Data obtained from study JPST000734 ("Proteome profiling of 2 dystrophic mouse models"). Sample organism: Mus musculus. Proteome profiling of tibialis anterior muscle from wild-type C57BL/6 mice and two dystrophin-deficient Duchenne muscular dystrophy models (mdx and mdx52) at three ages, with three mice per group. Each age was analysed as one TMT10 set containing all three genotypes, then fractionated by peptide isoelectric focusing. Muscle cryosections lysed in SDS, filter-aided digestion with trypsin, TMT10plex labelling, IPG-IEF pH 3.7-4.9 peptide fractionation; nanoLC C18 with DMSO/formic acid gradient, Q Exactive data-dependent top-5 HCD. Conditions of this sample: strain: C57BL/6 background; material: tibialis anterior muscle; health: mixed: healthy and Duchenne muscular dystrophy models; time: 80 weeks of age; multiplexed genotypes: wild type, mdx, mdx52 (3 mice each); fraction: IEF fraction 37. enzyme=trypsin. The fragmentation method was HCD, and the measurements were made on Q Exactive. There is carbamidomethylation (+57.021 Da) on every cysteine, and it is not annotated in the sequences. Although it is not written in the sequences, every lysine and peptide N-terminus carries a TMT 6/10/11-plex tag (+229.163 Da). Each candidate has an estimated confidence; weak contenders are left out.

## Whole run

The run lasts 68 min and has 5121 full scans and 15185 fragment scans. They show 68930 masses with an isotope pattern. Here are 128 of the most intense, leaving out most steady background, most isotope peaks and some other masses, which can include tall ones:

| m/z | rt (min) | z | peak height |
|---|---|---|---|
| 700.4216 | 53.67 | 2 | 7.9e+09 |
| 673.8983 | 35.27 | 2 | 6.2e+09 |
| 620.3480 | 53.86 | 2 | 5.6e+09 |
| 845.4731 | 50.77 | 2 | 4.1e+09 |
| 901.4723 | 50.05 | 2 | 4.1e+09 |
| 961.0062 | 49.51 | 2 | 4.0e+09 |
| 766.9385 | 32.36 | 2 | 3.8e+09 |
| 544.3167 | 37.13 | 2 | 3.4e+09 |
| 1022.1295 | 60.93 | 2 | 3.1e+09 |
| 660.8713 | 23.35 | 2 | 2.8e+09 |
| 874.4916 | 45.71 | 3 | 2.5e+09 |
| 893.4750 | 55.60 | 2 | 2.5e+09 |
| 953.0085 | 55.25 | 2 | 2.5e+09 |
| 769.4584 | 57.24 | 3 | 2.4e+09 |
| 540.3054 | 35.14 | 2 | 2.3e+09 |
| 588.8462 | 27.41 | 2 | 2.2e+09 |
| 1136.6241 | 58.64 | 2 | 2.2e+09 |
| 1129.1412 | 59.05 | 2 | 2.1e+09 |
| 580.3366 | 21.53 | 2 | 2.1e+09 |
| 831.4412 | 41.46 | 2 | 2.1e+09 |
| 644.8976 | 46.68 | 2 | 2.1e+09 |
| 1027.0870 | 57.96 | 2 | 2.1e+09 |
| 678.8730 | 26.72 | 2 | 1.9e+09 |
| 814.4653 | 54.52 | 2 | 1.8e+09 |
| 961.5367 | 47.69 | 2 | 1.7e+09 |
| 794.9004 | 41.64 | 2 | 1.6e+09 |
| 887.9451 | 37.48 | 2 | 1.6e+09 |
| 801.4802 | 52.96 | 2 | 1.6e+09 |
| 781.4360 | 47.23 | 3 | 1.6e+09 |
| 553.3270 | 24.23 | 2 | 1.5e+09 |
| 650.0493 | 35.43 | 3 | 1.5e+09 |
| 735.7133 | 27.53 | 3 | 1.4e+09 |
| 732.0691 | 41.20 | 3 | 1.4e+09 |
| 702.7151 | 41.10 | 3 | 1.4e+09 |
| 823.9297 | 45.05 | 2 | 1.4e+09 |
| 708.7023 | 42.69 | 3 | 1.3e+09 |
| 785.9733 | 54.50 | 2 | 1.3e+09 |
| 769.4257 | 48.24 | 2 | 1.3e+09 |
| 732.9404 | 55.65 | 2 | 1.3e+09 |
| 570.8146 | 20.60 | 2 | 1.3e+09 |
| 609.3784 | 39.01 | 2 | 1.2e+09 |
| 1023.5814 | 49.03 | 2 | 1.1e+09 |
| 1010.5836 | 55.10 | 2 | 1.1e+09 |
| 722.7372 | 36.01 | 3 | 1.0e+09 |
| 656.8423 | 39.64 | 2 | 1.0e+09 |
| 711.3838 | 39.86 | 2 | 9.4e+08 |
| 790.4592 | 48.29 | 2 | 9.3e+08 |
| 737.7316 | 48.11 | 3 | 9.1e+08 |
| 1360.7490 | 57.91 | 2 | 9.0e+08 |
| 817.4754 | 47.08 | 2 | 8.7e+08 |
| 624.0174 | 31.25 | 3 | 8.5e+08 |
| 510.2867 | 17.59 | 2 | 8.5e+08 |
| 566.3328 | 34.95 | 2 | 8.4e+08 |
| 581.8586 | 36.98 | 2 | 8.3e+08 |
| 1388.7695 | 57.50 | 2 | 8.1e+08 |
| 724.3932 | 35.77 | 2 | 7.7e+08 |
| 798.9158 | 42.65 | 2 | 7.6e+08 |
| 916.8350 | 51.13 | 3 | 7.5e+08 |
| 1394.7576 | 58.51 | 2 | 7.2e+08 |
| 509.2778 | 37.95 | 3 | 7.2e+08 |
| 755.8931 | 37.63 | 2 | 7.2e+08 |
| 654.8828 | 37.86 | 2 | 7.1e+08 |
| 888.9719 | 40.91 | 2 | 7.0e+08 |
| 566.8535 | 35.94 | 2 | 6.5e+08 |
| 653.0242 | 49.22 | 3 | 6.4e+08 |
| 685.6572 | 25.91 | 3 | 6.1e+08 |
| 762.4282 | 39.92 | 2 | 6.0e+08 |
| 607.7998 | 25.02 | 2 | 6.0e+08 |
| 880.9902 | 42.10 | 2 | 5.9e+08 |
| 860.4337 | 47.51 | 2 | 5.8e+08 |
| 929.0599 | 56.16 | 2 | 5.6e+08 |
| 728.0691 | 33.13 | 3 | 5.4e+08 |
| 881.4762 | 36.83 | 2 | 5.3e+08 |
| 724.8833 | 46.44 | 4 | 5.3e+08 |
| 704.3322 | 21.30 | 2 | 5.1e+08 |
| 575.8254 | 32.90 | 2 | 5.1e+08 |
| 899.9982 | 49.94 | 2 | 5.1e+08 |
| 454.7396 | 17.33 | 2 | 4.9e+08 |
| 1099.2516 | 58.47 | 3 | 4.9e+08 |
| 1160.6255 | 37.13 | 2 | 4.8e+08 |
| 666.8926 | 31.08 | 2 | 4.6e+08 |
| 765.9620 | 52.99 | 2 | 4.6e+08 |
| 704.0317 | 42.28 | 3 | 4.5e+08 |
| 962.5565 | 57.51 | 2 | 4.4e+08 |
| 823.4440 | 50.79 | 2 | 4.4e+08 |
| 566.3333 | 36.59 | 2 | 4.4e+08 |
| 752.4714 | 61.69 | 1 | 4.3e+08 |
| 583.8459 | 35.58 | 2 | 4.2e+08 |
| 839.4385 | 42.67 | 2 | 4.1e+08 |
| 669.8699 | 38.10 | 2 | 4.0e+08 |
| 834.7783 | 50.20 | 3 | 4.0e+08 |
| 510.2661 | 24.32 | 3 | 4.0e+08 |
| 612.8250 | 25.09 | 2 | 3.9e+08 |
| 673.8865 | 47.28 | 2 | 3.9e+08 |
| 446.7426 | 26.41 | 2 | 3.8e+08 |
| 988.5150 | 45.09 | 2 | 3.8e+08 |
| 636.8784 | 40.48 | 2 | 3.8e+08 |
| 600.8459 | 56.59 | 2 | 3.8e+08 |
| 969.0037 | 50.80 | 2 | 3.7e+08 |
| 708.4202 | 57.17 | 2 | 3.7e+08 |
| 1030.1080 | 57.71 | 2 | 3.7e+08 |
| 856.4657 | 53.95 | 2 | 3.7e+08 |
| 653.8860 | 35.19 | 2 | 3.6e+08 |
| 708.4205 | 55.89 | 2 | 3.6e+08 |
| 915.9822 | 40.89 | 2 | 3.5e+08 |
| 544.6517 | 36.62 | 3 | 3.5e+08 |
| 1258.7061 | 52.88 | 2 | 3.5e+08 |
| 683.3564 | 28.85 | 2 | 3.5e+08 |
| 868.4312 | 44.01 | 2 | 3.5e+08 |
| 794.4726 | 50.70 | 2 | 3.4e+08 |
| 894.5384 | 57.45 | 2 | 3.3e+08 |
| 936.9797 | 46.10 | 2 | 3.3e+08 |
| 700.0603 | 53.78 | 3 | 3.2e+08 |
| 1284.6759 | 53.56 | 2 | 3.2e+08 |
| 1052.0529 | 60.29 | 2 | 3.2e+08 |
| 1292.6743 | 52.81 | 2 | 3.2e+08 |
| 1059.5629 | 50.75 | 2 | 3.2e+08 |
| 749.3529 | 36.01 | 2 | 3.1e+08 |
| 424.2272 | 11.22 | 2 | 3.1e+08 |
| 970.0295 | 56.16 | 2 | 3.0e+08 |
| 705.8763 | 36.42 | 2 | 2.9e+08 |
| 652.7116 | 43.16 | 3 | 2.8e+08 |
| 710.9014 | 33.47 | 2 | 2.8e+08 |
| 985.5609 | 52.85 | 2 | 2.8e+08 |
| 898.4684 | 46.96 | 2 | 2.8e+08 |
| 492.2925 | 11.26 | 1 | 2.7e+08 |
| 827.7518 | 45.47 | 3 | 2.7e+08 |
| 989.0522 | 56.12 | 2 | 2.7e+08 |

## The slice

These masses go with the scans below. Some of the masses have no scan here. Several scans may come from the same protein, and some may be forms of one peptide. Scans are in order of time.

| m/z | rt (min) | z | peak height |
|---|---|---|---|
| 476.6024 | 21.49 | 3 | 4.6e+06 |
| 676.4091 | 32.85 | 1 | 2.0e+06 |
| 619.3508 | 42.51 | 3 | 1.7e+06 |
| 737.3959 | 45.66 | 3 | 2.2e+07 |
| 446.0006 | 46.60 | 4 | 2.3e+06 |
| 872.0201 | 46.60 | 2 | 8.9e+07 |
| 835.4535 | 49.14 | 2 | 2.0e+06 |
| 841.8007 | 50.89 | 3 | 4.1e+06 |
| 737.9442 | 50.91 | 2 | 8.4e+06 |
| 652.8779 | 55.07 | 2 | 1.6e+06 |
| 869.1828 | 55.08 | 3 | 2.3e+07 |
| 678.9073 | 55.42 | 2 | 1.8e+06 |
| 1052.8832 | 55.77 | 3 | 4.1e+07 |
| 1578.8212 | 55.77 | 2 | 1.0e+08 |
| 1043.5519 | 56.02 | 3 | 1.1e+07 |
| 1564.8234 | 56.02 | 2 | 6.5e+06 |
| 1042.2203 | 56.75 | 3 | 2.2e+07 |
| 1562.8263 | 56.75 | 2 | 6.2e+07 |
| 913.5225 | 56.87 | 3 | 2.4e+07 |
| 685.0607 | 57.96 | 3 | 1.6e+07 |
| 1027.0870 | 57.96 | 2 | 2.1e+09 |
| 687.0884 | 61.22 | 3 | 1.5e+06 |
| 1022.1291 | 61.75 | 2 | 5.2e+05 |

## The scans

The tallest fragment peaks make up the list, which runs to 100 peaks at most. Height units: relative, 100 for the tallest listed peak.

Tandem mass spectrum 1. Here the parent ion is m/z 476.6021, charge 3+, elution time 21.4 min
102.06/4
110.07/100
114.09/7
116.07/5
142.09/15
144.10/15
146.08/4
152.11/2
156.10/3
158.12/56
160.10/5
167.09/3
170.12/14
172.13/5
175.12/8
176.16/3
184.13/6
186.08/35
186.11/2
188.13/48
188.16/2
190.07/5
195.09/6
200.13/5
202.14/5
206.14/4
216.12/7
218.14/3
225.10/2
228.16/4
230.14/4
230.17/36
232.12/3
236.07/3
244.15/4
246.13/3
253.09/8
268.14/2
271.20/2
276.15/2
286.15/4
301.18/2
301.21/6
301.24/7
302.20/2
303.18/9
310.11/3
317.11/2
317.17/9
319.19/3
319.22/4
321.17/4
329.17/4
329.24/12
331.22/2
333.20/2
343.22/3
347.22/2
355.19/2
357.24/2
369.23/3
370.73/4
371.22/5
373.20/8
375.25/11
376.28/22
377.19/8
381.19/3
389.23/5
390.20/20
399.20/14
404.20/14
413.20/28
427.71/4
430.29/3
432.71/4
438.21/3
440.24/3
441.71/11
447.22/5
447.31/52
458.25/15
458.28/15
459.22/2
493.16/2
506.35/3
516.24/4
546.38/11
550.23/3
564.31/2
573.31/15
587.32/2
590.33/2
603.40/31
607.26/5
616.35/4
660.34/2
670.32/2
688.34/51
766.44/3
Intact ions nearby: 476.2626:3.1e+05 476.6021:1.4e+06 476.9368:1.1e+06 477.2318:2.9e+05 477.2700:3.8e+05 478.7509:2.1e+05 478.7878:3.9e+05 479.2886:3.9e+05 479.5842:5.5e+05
Rank 1: VEN[+0.9840]DHGVAK, probability 0.99
Protein: Titin (Ttn, A2ASS6)
What each peak is: [(110.07, "imm. H"), (447.31, "y2"), (688.34, "b4"), (230.17, "tag ion"), (603.40, "y4"), (413.20, "b5^2+"), (376.28, "y1"), (573.31, "b3"), (458.28, "b2"), (404.20, "b5-H2O^2+"), (329.24, "b1"), (546.38, "y3"), (441.71, "b6^2+"), (253.09, "int(DH)"), (301.24, "a1"), (195.09, "int(HG)"), (432.71, "b6-H2O^2+"), (102.06, "imm. E"), (370.73, "y5^2+"), (430.29, "a2"), (310.11, "int(DHG)"), (167.09, "int(HG-CO)"), (660.34, "a4"), (225.10, "int(DH-CO)"), (670.32, "b4-H2O")]

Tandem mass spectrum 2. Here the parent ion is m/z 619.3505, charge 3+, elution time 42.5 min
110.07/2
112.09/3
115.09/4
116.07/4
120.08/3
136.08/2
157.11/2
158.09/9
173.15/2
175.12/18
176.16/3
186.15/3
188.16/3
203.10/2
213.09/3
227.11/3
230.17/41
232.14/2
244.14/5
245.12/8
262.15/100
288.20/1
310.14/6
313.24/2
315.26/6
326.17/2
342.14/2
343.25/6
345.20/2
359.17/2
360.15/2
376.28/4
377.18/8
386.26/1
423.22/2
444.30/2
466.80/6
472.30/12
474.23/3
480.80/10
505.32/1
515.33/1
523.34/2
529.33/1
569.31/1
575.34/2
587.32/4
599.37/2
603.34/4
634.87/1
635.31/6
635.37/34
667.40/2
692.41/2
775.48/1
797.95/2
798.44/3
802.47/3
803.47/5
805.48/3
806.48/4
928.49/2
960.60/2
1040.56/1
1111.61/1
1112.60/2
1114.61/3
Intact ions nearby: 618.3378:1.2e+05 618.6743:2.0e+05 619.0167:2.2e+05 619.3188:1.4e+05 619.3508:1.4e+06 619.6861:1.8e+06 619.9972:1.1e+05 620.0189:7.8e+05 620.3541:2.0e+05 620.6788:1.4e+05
Rank 1: LEMKPPDIPDSR, probability 0.99
Protein: Titin (Ttn, A2ASS6)
What each peak is: [(262.15, "y2"), (230.17, "tag ion"), (635.37, "b7^2+"), (175.12, "y1"), (472.30, "b2"), (480.80, "b4^2+"), (158.09, "y1-NH3"), (245.12, "y2-NH3"), (377.18, "y3"), (343.25, "b1"), (315.26, "a1"), (635.31, "int(PPDIPD)"), (310.14, "int(PPD)"), (244.14, "y2-H2O"), (587.32, "y5"), (603.34, "b3"), (213.09, "int(PD)"), (112.09, "imm. R-NH3"), (474.23, "y4"), (157.11, "y1-H2O"), (667.40, "int(KPPD)"), (960.60, "b4"), (423.22, "int(PPDI)"), (326.17, "int(PDI)"), (360.15, "y3-NH3"), (444.30, "a2"), (575.34, "a3"), (359.17, "y3-H2O"), (797.95, "b10^2+"), (529.33, "b5^2+"), (569.31, "y5-H2O")]

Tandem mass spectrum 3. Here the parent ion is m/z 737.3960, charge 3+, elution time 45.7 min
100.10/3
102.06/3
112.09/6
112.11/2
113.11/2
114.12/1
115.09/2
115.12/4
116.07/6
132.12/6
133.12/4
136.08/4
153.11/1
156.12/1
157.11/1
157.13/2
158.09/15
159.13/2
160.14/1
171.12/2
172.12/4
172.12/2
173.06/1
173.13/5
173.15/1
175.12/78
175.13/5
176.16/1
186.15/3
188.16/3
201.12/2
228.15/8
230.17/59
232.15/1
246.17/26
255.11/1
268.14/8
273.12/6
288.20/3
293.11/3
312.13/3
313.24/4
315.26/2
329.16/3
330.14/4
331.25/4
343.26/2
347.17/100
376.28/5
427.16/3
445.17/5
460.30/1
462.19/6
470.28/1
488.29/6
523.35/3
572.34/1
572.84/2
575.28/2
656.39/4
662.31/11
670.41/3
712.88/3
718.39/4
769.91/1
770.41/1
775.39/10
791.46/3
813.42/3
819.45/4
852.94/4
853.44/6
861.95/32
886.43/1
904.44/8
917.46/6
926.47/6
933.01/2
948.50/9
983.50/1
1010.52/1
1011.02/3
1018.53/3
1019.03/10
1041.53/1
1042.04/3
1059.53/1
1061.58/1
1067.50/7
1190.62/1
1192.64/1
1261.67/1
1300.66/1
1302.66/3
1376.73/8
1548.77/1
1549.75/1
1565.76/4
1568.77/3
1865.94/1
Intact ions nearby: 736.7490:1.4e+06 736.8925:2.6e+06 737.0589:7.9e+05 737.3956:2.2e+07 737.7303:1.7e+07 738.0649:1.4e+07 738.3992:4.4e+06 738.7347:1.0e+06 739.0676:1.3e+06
Rank 1: unassigned

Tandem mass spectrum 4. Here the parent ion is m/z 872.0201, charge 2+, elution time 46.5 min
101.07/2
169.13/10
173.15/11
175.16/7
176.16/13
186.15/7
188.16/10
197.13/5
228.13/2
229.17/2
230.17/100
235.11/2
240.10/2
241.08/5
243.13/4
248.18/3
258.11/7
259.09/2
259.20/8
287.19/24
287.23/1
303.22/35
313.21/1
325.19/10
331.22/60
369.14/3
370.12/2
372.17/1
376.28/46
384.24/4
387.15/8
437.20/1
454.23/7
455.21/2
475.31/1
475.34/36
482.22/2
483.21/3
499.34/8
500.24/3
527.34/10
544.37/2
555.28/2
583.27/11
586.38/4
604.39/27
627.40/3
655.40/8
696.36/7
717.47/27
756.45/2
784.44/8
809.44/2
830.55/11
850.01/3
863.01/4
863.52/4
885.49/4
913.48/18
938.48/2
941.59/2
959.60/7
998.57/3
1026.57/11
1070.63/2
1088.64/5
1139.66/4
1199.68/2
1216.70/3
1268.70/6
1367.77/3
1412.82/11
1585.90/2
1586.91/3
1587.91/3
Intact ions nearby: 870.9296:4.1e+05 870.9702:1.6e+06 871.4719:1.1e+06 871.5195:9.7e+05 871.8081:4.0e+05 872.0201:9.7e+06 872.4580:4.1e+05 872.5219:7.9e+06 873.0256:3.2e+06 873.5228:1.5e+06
Rank 1: TPVQEEIIEVK, probability 0.99
Protein: Titin (Ttn, A2ASS6)
What each peak is: [(230.17, "tag ion"), (331.22, "b1"), (376.28, "y1"), (475.34, "y2"), (303.22, "a1"), (604.39, "y3"), (717.47, "y4"), (913.48, "b6"), (1412.82, "y10"), (583.27, "int(PVQEE)"), (1026.57, "b7"), (830.55, "y5"), (325.19, "int(PVQ)"), (169.13, "int(PV-CO)"), (527.34, "b3"), (784.44, "b5"), (655.40, "b4"), (387.15, "int(QEE)"), (499.34, "a3"), (959.60, "y6"), (454.23, "int(PVQE)"), (696.36, "int(PVQEEI)"), (258.11, "int(QE)"), (1268.70, "b9"), (197.13, "int(PV)"), (1088.64, "y7"), (241.08, "int(EE-H2O)"), (863.52, "p-H2O^2+ 13C"), (885.49, "a6"), (586.38, "y3-H2O"), (863.01, "p-H2O^2+"), (243.13, "int(EI)"), (1139.66, "b8"), (998.57, "a7"), (369.14, "int(QEE-H2O)"), (500.24, "int(QEEI)"), (627.40, "a4"), (1216.70, "y8"), (1367.77, "b10"), (259.09, "int(EE)"), (101.07, "imm. Q"), (1199.68, "y8-NH3"), (756.45, "a5"), (240.10, "int(QE-H2O)"), (941.59, "y6-H2O"), (228.13, "int(VQ)"), (1070.63, "y7-H2O"), (372.17, "int(EEI)")]

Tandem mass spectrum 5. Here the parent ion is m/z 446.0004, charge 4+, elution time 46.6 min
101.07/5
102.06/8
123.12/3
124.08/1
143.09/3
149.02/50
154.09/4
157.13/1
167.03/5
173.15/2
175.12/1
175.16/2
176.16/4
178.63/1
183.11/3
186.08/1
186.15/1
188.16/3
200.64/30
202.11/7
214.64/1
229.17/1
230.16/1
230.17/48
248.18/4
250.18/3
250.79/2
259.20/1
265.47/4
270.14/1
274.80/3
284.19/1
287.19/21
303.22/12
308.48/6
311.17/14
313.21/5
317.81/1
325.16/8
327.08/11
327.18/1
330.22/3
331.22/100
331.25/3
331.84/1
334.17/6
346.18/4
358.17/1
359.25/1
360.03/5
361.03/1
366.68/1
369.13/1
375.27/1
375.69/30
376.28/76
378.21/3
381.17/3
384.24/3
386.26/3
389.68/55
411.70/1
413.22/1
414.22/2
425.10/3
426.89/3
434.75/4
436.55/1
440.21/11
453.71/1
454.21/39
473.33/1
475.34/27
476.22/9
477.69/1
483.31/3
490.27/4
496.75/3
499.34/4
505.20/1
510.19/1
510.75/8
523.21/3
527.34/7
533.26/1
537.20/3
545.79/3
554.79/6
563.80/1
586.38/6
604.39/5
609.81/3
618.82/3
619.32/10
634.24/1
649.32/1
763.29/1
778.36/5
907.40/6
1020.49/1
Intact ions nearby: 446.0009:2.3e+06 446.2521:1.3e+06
Relative to scan 4, the neutral mass is about 37.95 Da heavier. Shared peaks include that scan's b1, b3, y1 and y2.
Rank 1: TPVQEEIIEVK with a calcium ion in place of two protons (+37.947 Da); the site is not settled, probability 0.90
Protein: Titin (Ttn, A2ASS6)
What each peak is: [(331.22, "b1"), (376.28, "y1"), (230.17, "tag ion"), (475.34, "y2"), (303.22, "a1"), (619.32, "y8-NH3^2+"), (102.06, "imm. E"), (527.34, "b3"), (554.79, "y7-H2O^2+"), (101.07, "imm. Q"), (499.34, "a3"), (434.75, "y5^2+"), (490.27, "y6-H2O^2+"), (618.82, "y8-H2O^2+"), (378.21, "y4^2+"), (523.21, "int(EIIE[+37.9469])"), (359.25, "y1-NH3"), (563.80, "y7^2+")]

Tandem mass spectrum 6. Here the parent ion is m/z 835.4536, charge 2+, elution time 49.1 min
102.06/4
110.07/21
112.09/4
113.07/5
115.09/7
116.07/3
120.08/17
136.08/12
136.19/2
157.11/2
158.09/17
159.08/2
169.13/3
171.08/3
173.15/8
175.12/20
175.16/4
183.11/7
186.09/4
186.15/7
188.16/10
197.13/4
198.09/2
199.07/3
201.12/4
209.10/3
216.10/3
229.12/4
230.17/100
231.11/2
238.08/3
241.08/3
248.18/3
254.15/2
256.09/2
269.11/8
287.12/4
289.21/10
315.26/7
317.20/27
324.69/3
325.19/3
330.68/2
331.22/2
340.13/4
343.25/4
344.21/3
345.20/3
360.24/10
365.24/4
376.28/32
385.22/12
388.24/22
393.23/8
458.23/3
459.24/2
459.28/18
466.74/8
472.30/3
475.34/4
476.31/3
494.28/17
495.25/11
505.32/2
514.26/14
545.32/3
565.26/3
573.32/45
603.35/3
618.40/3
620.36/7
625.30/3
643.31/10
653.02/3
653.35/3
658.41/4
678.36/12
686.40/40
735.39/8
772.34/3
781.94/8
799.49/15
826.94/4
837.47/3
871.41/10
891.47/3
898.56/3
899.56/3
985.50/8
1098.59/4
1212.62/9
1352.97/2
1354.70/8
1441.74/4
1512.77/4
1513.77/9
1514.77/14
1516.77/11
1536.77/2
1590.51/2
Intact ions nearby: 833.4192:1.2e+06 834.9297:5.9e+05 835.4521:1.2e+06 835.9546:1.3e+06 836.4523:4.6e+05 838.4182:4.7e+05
Rank 1: SAANLIVEEED[-18.0106]LR, probability 0.85 or other, probability 0.15
Protein: Titin (Ttn, A2ASS6)
What each peak is: [(230.17, "tag ion"), (573.32, "b4"), (686.40, "b5"), (317.20, "b1"), (388.24, "b2"), (175.12, "y1"), (459.28, "b3"), (158.09, "y1-NH3"), (799.49, "b6"), (514.26, "y4"), (385.22, "y3"), (289.21, "a1"), (360.24, "a2"), (643.31, "y5"), (871.41, "y7"), (102.06, "imm. E"), (112.09, "imm. R-NH3"), (826.94, "p-NH3^2+"), (658.41, "a5"), (625.30, "y5-H2O"), (899.56, "b7 13C"), (898.56, "b7"), (772.34, "y6"), (545.32, "a4"), (157.11, "y1-H2O")]

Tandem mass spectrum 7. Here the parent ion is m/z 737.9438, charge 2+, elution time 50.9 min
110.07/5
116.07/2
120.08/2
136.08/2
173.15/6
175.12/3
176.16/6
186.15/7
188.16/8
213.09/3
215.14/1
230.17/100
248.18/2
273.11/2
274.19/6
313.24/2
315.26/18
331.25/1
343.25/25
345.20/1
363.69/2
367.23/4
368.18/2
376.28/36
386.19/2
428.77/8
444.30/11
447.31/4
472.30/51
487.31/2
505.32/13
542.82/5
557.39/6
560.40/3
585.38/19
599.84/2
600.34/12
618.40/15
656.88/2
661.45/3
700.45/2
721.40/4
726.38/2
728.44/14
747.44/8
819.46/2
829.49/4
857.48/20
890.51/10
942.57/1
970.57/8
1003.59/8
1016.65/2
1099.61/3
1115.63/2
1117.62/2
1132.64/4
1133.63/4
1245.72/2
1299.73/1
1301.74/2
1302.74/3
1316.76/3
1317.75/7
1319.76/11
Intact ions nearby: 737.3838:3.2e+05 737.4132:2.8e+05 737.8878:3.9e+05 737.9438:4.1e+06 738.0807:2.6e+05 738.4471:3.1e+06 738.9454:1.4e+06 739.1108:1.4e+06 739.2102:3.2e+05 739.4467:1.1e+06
Rank 1: LEIE[+14.0157]ELEK, probability 0.90
Protein: Titin (Ttn, A2ASS6)
What each peak is: [(230.17, "tag ion"), (472.30, "b2"), (376.28, "y1"), (343.25, "b1"), (857.48, "b5"), (585.38, "b3"), (315.26, "a1"), (618.40, "y3"), (728.44, "b4"), (505.32, "y2"), (444.30, "a2"), (890.51, "y5"), (1003.59, "y6"), (747.44, "y4"), (970.57, "b6"), (557.39, "a3"), (1133.63, "y7 13C"), (829.49, "a5"), (1132.64, "y7"), (1099.61, "b7"), (273.11, "int(E[+14.0157]E)"), (487.31, "y2-H2O"), (368.18, "int(EIE[+14.0157]-H2O)"), (386.19, "int(EIE[+14.0157])"), (700.45, "a4"), (942.57, "a6")]

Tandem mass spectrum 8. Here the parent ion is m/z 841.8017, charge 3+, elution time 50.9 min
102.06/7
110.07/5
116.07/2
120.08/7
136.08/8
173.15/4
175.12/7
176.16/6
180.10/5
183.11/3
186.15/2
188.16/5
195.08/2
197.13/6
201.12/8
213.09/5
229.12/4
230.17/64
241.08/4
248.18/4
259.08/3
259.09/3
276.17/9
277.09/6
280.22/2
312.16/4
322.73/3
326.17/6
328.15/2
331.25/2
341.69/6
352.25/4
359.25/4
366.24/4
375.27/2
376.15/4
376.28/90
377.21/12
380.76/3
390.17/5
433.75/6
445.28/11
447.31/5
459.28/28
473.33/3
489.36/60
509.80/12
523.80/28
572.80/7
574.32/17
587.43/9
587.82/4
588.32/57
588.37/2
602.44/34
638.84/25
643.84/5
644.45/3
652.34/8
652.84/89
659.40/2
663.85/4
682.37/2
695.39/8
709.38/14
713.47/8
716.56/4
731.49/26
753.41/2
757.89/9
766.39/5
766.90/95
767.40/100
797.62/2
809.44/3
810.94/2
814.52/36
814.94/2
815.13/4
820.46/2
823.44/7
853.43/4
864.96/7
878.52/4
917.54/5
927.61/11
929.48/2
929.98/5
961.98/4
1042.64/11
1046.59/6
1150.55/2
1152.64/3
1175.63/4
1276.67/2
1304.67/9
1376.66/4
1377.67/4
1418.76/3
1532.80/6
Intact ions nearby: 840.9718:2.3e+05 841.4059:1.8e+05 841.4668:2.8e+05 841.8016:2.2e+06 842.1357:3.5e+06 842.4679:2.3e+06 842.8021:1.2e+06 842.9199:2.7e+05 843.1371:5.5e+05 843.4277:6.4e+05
Rank 1: KGSGEEEEIDIM[+15.9949]ELLK, probability 0.99
Protein: Titin (Ttn, A2ASS6)
What each peak is: [(767.40, "b10^2+ 13C"), (766.90, "b10^2+"), (376.28, "y1"), (652.84, "b8^2+"), (230.17, "tag ion"), (489.36, "y2"), (588.32, "b7^2+"), (814.52, "y5-CH4SO"), (602.44, "y3"), (523.80, "b6^2+"), (459.28, "b5^2+"), (731.49, "b3"), (709.38, "b9^2+"), (1042.64, "y7-CH4SO"), (927.61, "y6-CH4SO"), (757.89, "b10-H2O^2+"), (1304.67, "b8"), (587.43, "b1"), (201.12, "int(ID-CO)"), (713.47, "b3-H2O"), (823.44, "b11^2+"), (102.06, "imm. E"), (277.09, "int(M[+15.9949]E)"), (1532.80, "b10"), (1046.59, "b6"), (643.84, "b8-H2O^2+"), (390.17, "int(IM[+15.9949]E)"), (917.54, "b5"), (878.52, "y5"), (366.24, "b3^2+"), (1175.63, "b7"), (241.08, "int(EE-H2O)"), (229.12, "int(ID)"), (376.15, "int(DIM[+15.9949])"), (359.25, "y1-NH3"), (259.08, "int(M[+15.9949]E-H2O)"), (644.45, "b2"), (322.73, "b2^2+"), (259.09, "int(EE)"), (1276.67, "a8"), (820.46, "p-CH4SO^3+")]

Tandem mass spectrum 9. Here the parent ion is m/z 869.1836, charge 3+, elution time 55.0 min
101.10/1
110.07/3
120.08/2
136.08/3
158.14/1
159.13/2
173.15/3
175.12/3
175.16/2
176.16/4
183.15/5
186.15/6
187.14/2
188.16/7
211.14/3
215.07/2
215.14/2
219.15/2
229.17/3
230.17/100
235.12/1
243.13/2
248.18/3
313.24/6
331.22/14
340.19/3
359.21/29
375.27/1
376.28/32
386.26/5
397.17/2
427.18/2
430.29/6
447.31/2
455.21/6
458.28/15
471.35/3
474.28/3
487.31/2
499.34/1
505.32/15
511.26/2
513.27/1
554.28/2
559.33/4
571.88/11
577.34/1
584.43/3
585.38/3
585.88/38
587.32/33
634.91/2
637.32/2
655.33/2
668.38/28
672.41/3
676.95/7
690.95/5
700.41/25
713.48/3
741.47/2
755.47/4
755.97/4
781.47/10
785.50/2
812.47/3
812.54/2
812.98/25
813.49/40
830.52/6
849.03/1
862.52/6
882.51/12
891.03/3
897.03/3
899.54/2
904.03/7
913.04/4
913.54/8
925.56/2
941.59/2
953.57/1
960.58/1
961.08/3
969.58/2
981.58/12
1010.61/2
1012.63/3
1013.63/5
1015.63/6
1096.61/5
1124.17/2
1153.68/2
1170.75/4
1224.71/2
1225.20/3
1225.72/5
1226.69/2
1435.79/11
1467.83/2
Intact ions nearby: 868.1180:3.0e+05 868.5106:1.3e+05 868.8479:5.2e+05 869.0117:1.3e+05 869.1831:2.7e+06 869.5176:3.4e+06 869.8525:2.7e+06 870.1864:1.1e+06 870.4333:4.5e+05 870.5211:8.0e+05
Rank 1: EVELLKPIEDVTIYEK, probability 0.99
Protein: Titin (Ttn, A2ASS6)
What each peak is: [(230.17, "tag ion"), (813.49, "b5"), (585.88, "b6^2+"), (587.32, "b3"), (376.28, "y1"), (359.21, "b1"), (668.38, "y3"), (812.98, "b10^2+"), (700.41, "b4"), (458.28, "b2"), (505.32, "y2"), (331.22, "a1"), (981.58, "y6"), (882.51, "y5"), (1435.79, "y10"), (781.47, "y4"), (913.54, "b12^2+ 13C"), (904.03, "b12-H2O^2+"), (455.21, "int(PIED)"), (430.29, "a2"), (862.52, "b11^2+"), (690.95, "b8^2+"), (1096.61, "y7"), (183.15, "int(PI-CO)"), (755.97, "b9^2+ 13C"), (1170.75, "b6"), (913.04, "b12^2+"), (559.33, "a3"), (755.47, "b9^2+"), (897.03, "y11^2+"), (136.08, "imm. Y"), (340.19, "int(PIE)"), (211.14, "int(PI)"), (672.41, "a4"), (713.48, "int(ELLK)"), (961.08, "b13-NH3^2+"), (584.43, "int(LLK)"), (471.35, "int(LK)"), (487.31, "y2-H2O"), (655.33, "int(PIEDVT)"), (785.50, "a5"), (969.58, "b13^2+"), (1124.17, "y15^2+"), (215.14, "int(TI)"), (187.14, "int(TI-CO)"), (243.13, "int(EL)"), (554.28, "int(PIEDV)"), (960.58, "b13-H2O^2+"), (953.57, "y12^2+")]

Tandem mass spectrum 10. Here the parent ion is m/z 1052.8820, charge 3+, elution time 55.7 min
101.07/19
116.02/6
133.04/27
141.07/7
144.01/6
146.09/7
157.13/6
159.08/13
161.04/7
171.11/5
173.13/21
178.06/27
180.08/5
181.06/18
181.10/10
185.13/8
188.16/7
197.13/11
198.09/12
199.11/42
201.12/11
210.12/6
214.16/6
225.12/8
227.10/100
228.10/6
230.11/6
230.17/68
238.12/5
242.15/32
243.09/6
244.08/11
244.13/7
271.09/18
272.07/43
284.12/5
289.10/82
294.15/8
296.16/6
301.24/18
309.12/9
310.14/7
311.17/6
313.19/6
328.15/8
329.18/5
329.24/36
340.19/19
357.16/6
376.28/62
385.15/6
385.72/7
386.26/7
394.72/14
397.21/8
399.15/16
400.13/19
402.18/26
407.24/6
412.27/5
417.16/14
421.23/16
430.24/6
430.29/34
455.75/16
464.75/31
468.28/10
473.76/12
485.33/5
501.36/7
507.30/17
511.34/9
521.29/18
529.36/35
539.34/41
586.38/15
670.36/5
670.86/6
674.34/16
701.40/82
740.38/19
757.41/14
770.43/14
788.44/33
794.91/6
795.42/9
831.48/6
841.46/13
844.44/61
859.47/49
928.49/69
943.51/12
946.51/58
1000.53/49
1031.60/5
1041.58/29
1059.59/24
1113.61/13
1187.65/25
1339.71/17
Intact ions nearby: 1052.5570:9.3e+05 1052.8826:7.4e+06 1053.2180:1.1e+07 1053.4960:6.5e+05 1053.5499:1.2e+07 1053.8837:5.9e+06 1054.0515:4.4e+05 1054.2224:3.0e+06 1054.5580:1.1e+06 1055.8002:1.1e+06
Rank 1: VTVGDSASLQCQLAGTPEIGVSW[+31.9898]YK, probability 0.90
Protein: Titin (Ttn, A2ASS6)
What each peak is: [(227.10, "int(PE)"), (289.10, "int(QC)"), (701.40, "b5"), (928.49, "b8-H2O"), (230.17, "tag ion"), (376.28, "y1"), (844.44, "y4"), (946.51, "b8"), (859.47, "b7"), (1000.53, "y6"), (199.11, "int(TP)"), (539.34, "y2"), (329.24, "b1"), (529.36, "b3"), (430.29, "b2"), (788.44, "b6"), (242.15, "int(LQ)"), (1041.58, "b9-H2O"), (133.04, "imm. C(cam)"), (402.18, "int(LQC)"), (1187.65, "b10"), (1059.59, "b9"), (173.13, "int(TV-CO)"), (101.07, "imm. Q"), (340.19, "int(PEI)"), (740.38, "y3-NH3"), (301.24, "a1"), (1339.71, "y9"), (586.38, "b4"), (757.41, "y3"), (417.16, "int(QCQ)"), (770.43, "b6-H2O"), (1113.61, "y7"), (159.08, "int(SA)"), (943.51, "y5"), (201.12, "int(TV)"), (181.10, "int(TP-H2O)"), (511.34, "b3-H2O"), (328.15, "int(TPE)"), (185.13, "int(LA)"), (397.21, "int(PEIG)"), (244.13, "int(GVS)"), (310.14, "int(TPE-H2O)"), (501.36, "a3"), (141.07, "int(SA-H2O)"), (313.19, "int(QLA)"), (670.86, "y9^2+ 13C"), (157.13, "int(LA-CO)"), (311.17, "int(SLQ-H2O)"), (214.16, "int(LQ-CO)"), (230.11, "int(AGT)"), (831.48, "a7"), (670.36, "y9^2+"), (329.18, "int(SLQ)"), (1031.60, "a9"), (412.27, "b2-H2O"), (171.11, "int(IG)")]

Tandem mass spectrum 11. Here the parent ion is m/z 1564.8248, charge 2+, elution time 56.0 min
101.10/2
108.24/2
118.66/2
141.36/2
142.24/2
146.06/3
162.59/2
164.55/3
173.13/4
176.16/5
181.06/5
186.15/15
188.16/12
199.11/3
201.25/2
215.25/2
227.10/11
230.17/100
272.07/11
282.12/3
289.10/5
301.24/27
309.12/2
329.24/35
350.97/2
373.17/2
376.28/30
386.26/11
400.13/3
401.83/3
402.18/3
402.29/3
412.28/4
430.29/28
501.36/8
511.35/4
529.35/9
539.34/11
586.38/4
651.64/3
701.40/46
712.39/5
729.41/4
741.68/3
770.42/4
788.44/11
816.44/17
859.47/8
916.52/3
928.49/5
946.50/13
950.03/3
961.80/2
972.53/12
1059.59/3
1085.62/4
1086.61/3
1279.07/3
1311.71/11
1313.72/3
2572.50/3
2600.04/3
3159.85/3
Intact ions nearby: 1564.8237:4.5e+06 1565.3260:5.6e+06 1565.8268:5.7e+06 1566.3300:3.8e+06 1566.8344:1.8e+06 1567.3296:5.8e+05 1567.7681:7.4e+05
Compared with scan 10, this peptide measures about 27.99 Da lighter. The peaks in common include scan 10's b4, b5, b6, b7, b8, b9, y1 and y2. Shifted by that mass: scan 10's y3 to 729.41, y4 to 816.44, y6 to 972.53, y7 to 1085.62, y9 to 1311.71.
Rank 1: VTVGDSASLQCQLAGTPEIGVSW[+3.9949]YK, probability 0.90
Protein: Titin (Ttn, A2ASS6)
What each peak is: [(230.17, "tag ion"), (701.40, "b5"), (329.24, "b1"), (376.28, "y1"), (430.29, "b2"), (301.24, "a1"), (816.44, "y4"), (946.50, "b8"), (972.53, "y6"), (1311.71, "y9"), (788.44, "b6"), (227.10, "int(PE)"), (539.34, "y2"), (529.35, "b3"), (501.36, "a3"), (859.47, "b7"), (928.49, "b8-H2O"), (712.39, "y3-NH3"), (289.10, "int(QC)"), (412.28, "b2-H2O"), (729.41, "y3"), (586.38, "b4"), (770.42, "b6-H2O"), (511.35, "b3-H2O"), (1085.62, "y7"), (1059.59, "b9"), (199.11, "int(TP)"), (402.29, "a2"), (402.18, "int(LQC)"), (373.17, "int(TVGD)")]

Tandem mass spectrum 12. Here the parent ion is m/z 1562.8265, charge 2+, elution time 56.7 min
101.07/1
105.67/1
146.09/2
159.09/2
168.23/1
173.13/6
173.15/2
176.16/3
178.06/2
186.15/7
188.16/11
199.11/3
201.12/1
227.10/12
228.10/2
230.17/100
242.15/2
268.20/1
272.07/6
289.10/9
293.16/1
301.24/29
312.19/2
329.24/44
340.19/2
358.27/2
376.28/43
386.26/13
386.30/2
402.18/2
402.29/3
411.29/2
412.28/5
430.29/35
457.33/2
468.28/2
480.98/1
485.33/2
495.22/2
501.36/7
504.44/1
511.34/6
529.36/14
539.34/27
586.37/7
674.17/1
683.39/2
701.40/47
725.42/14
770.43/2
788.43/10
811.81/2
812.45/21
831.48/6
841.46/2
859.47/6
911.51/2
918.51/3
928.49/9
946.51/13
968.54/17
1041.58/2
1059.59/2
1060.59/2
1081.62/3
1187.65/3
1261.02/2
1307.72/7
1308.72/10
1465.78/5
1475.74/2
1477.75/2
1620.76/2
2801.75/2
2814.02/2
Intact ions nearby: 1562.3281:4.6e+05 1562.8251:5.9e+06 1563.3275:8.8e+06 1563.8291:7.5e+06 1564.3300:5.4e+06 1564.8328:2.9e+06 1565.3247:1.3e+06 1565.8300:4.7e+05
Compared with scan 11, this peptide measures about 4.00 Da lighter. Shared peaks include scan 11's b4, b5, b6, b7, b8, b9, y1 and y2. Moved by the same mass: that scan's y3 to 725.42, y4 to 812.45, y6 to 968.54, y7 to 1081.62, y9 to 1307.72.
Rank 1: VTVGDSASLQCQLAGTPEIGVSWYK, probability 0.99
Protein: Titin (Ttn, A2ASS6)
What each peak is: [(230.17, "tag ion"), (701.40, "b5"), (329.24, "b1"), (376.28, "y1"), (430.29, "b2"), (301.24, "a1"), (539.34, "y2"), (812.45, "y4"), (968.54, "y6"), (725.42, "y3"), (529.36, "b3"), (946.51, "b8"), (227.10, "int(PE)"), (788.43, "b6"), (1308.72, "y9 13C"), (289.10, "int(QC)"), (928.49, "b8-H2O"), (1307.72, "y9"), (586.37, "b4"), (501.36, "a3"), (859.47, "b7"), (511.34, "b3-H2O"), (831.48, "a7"), (173.13, "int(TV-CO)"), (412.28, "b2-H2O"), (1465.78, "y11"), (1187.65, "b10"), (199.11, "int(TP)"), (402.29, "a2"), (1081.62, "y7"), (918.51, "a8"), (841.46, "b7-H2O"), (1060.59, "b9 13C"), (911.51, "y5"), (1059.59, "b9"), (1041.58, "b9-H2O"), (1475.74, "b12"), (159.09, "imm. W"), (683.39, "b5-H2O"), (402.18, "int(LQC)"), (340.19, "int(PEI)"), (770.43, "b6-H2O"), (242.15, "int(LQ)"), (358.27, "y1-H2O"), (201.12, "int(TV)"), (101.07, "imm. Q")]

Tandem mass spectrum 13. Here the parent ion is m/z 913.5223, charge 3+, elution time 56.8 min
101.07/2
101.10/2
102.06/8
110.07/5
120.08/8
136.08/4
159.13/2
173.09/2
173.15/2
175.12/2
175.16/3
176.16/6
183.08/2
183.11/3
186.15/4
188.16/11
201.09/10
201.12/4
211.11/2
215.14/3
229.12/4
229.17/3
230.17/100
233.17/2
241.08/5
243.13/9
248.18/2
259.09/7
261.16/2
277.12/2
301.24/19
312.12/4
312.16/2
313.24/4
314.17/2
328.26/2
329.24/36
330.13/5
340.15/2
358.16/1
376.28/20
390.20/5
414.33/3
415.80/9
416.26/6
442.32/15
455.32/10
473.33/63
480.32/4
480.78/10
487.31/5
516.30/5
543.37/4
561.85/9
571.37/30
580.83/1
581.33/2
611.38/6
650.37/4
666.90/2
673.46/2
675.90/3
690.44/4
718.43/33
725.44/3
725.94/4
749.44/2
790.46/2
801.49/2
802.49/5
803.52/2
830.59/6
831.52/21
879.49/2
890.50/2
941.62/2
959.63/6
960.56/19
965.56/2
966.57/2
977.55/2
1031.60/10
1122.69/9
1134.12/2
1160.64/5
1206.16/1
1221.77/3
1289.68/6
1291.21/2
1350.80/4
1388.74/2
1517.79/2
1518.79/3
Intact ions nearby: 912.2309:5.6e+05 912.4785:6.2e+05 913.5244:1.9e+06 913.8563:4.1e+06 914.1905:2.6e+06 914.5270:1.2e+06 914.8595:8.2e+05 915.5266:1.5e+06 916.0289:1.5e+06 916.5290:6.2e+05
Rank 1: VIEFLEAEEVEVYEKPK, probability 0.99
Protein: Titin (Ttn, A2ASS6)
What each peak is: [(230.17, "tag ion"), (473.33, "y2"), (329.24, "b1"), (718.43, "b4"), (571.37, "b3"), (831.52, "b5"), (376.28, "y1"), (960.56, "b6"), (301.24, "a1"), (442.32, "b2"), (1031.60, "b7"), (455.32, "y2-H2O"), (201.09, "int(EA)"), (415.80, "y3^2+"), (243.13, "int(IE)"), (561.85, "y5^2+"), (1122.69, "y5"), (102.06, "imm. E"), (120.08, "imm. F"), (259.09, "int(EE)"), (1289.68, "b9"), (611.38, "y6^2+"), (959.63, "y4"), (830.59, "y3"), (487.31, "int(EK)"), (330.13, "int(EAE)"), (1160.64, "b8"), (390.20, "int(IEF)"), (241.08, "int(EE-H2O)"), (690.44, "a4"), (136.08, "imm. Y"), (229.12, "int(EV)"), (201.12, "int(EV-CO)"), (480.32, "y4^2+"), (725.94, "y8^2+ 13C"), (650.37, "int(YEK)"), (312.12, "int(EAE-H2O)"), (543.37, "a3"), (1350.80, "y7"), (675.90, "y7^2+"), (1518.79, "b11 13C"), (414.33, "a2"), (1221.77, "y6"), (725.44, "y8^2+"), (215.14, "int(IE-CO)"), (183.08, "int(EA-H2O)"), (173.09, "int(EA-CO)"), (749.44, "int(VYEK)"), (941.62, "y4-H2O"), (340.15, "int(EEV-H2O)"), (1517.79, "b11"), (261.16, "int(FL)"), (314.17, "int(LEA)"), (233.17, "int(FL-CO)"), (211.11, "int(EV-H2O)"), (1388.74, "b10"), (277.12, "int(EF)"), (666.90, "y7-H2O^2+"), (358.16, "int(EEV)")]

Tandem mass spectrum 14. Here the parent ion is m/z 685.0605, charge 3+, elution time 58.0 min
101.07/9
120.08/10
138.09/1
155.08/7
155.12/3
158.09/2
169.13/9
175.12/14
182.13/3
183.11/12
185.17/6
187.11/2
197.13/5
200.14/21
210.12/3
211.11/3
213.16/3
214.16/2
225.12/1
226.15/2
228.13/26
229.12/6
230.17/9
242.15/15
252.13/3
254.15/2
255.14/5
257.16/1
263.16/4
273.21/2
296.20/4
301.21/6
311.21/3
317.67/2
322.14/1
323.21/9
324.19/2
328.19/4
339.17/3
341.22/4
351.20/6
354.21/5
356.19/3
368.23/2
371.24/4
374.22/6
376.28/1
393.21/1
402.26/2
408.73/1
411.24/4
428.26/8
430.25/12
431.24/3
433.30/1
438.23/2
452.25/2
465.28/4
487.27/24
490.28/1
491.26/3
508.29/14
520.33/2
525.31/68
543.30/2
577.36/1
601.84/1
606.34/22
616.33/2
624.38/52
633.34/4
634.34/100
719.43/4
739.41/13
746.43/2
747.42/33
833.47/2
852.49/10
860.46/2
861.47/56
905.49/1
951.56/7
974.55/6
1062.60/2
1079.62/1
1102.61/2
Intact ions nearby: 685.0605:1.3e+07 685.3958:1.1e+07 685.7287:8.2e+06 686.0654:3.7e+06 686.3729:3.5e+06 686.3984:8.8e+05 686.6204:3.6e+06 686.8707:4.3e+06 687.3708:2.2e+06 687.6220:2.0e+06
Rank 1: AEGFINLQVIDVPGPVR, probability 0.99
Protein: Titin (Ttn, A2ASS6)
What each peak is: [(634.34, "b4"), (525.31, "y5"), (861.47, "b6"), (624.38, "y6"), (747.42, "b5"), (228.13, "int(IN)"), (487.27, "b3"), (606.34, "a4"), (200.14, "int(IN-CO)"), (242.15, "int(LQ)"), (508.29, "y5-NH3"), (175.12, "y1"), (739.41, "y7"), (430.25, "b2"), (120.08, "imm. F"), (852.49, "y8"), (169.13, "int(VP-CO)"), (230.17, "tag ion"), (101.07, "imm. Q"), (428.26, "y4"), (951.56, "y9"), (155.08, "int(PG)"), (301.21, "b1"), (974.55, "b7"), (351.20, "int(VPGP)"), (185.17, "int(VI-CO)"), (229.12, "int(ID)"), (197.13, "int(VP)"), (354.21, "y3-NH3"), (719.43, "a5"), (328.19, "int(VID)"), (341.22, "int(INL)"), (371.24, "y3"), (263.16, "y5^2+"), (411.24, "y4-NH3"), (356.19, "int(NLQ)"), (252.13, "int(PGP)"), (213.16, "int(VI)"), (833.47, "a6"), (1062.60, "y10-NH3"), (273.21, "a1"), (254.15, "int(VPG)"), (158.09, "y1-NH3"), (616.33, "b4-H2O"), (402.26, "a2"), (214.16, "int(LQ-CO)"), (1102.61, "b8"), (1079.62, "y10"), (257.16, "y2-NH3")]

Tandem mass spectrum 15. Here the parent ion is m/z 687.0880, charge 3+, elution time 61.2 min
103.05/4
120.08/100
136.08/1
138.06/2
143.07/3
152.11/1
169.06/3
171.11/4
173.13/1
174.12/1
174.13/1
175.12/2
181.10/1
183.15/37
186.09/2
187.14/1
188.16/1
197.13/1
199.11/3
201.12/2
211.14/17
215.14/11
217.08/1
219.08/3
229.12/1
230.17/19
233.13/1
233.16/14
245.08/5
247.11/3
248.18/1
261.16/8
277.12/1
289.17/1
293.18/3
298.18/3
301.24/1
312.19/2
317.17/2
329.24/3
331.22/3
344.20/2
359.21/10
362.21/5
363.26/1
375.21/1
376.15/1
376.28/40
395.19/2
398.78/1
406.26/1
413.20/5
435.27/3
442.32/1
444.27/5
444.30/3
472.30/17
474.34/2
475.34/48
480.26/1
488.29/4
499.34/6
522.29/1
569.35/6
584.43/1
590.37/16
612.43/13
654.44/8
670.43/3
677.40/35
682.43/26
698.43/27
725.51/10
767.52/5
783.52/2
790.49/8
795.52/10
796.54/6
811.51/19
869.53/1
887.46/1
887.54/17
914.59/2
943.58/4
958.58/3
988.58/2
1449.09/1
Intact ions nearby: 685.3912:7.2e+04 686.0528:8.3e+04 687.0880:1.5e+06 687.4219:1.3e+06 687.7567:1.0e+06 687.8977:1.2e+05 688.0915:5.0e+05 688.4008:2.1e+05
Rank 1: ELP[+15.9949]LIFITPLSDVK, probability 0.60 or other, probability 0.40
Protein: Titin (Ttn, A2ASS6), if the peptide is right
What each peak is: [(120.08, "imm. F"), (475.34, "y2"), (376.28, "y1"), (183.15, "int(PL-CO)"), (677.40, "y4"), (698.43, "b4"), (811.51, "b5"), (230.17, "tag ion"), (472.30, "b2"), (211.14, "int(PL)"), (887.54, "y6"), (590.37, "y3"), (233.16, "int(IF-CO)"), (215.14, "int(IT)"), (359.21, "b1"), (790.49, "y5"), (261.16, "int(IF)"), (413.20, "int(PLSD)"), (362.21, "int(FIT)"), (444.27, "y6^2+"), (171.11, "int(TP-CO)"), (958.58, "b6"), (444.30, "a2"), (435.27, "y6-H2O^2+"), (670.43, "a4"), (331.22, "a1"), (298.18, "int(PLS)"), (199.11, "int(TP)"), (783.52, "a5"), (312.19, "int(ITP)"), (201.12, "int(LS)"), (988.58, "y7"), (344.20, "int(FIT-H2O)"), (197.13, "int(IT-H2O)"), (869.53, "y6-H2O"), (181.10, "int(TP-H2O)"), (173.13, "int(LS-CO)"), (187.14, "int(IT-CO)")]

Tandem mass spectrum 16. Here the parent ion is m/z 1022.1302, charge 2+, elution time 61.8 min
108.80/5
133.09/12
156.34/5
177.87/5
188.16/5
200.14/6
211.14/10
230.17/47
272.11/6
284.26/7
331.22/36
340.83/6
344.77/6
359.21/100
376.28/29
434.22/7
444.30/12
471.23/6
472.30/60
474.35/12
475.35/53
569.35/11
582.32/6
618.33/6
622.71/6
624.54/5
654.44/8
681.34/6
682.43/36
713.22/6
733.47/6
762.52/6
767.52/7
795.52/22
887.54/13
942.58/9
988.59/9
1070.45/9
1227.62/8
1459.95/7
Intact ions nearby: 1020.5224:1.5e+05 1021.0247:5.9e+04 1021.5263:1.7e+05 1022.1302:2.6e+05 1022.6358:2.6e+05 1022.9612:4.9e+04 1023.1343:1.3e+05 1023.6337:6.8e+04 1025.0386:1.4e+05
Rank 1: ELPLIFITPLSDVK, probability 0.99
Protein: Titin (Ttn, A2ASS6)
What each peak is: [(359.21, "b1"), (472.30, "b2"), (475.35, "y2"), (230.17, "tag ion"), (682.43, "b4"), (331.22, "a1"), (376.28, "y1"), (795.52, "b5"), (887.54, "y6"), (444.30, "a2"), (569.35, "b3"), (211.14, "int(LP)"), (942.58, "b6"), (988.59, "y7"), (654.44, "a4")]

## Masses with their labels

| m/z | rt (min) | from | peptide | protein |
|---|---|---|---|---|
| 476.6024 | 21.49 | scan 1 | VEN[+0.9840]DHGVAK | Ttn |
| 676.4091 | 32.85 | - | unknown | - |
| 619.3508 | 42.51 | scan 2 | LEMKPPDIPDSR | Ttn |
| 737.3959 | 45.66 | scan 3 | unknown | - |
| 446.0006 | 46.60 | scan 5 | TPVQEEIIEVK plus a calcium ion in place of two protons (+37.947 Da), site not determined | Ttn |
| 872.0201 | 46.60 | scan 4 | TPVQEEIIEVK | Ttn |
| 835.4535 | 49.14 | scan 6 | SAANLIVEEED[-18.0106]LR | Ttn |
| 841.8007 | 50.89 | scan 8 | KGSGEEEEIDIM[+15.9949]ELLK | Ttn |
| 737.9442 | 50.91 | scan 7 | LEIE[+14.0157]ELEK | Ttn |
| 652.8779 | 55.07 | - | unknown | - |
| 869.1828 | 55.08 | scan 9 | EVELLKPIEDVTIYEK | Ttn |
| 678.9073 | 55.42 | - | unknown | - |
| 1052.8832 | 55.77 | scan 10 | VTVGDSASLQCQLAGTPEIGVSW[+31.9898]YK | Ttn |
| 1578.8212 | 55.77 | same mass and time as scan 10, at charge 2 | VTVGDSASLQCQLAGTPEIGVSW[+31.9898]YK | Ttn |
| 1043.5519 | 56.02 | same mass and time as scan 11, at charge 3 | VTVGDSASLQCQLAGTPEIGVSW[+3.9949]YK | Ttn |
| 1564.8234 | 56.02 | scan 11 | VTVGDSASLQCQLAGTPEIGVSW[+3.9949]YK | Ttn |
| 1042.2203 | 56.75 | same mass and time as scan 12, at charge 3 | VTVGDSASLQCQLAGTPEIGVSWYK | Ttn |
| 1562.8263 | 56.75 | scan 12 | VTVGDSASLQCQLAGTPEIGVSWYK | Ttn |
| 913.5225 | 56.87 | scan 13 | VIEFLEAEEVEVYEKPK | Ttn |
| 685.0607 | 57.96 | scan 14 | AEGFINLQVIDVPGPVR | Ttn |
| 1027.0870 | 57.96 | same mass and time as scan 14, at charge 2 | AEGFINLQVIDVPGPVR | Ttn |
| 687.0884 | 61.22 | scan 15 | ELP[+15.9949]LIFITPLSDVK (uncertain) | Ttn, if the peptide is right |
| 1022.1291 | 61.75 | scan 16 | ELPLIFITPLSDVK | Ttn |

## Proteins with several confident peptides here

- Scans 1, 2, 4, 5, 6, 7, 8, 9, 10, 11, 12, 13, 14 and 16: 11 peptides of Titin (Ttn, A2ASS6). These scans cover residues 8860-8884, 9457-9472, 9512-9519, 9818-9829, 10107-10117, 11355-11371, 13185-13200, 13626-13639, 14512-14524, 14867-14883 and 16572-16580 of its 35213 residues. Scan 15 may belong here too.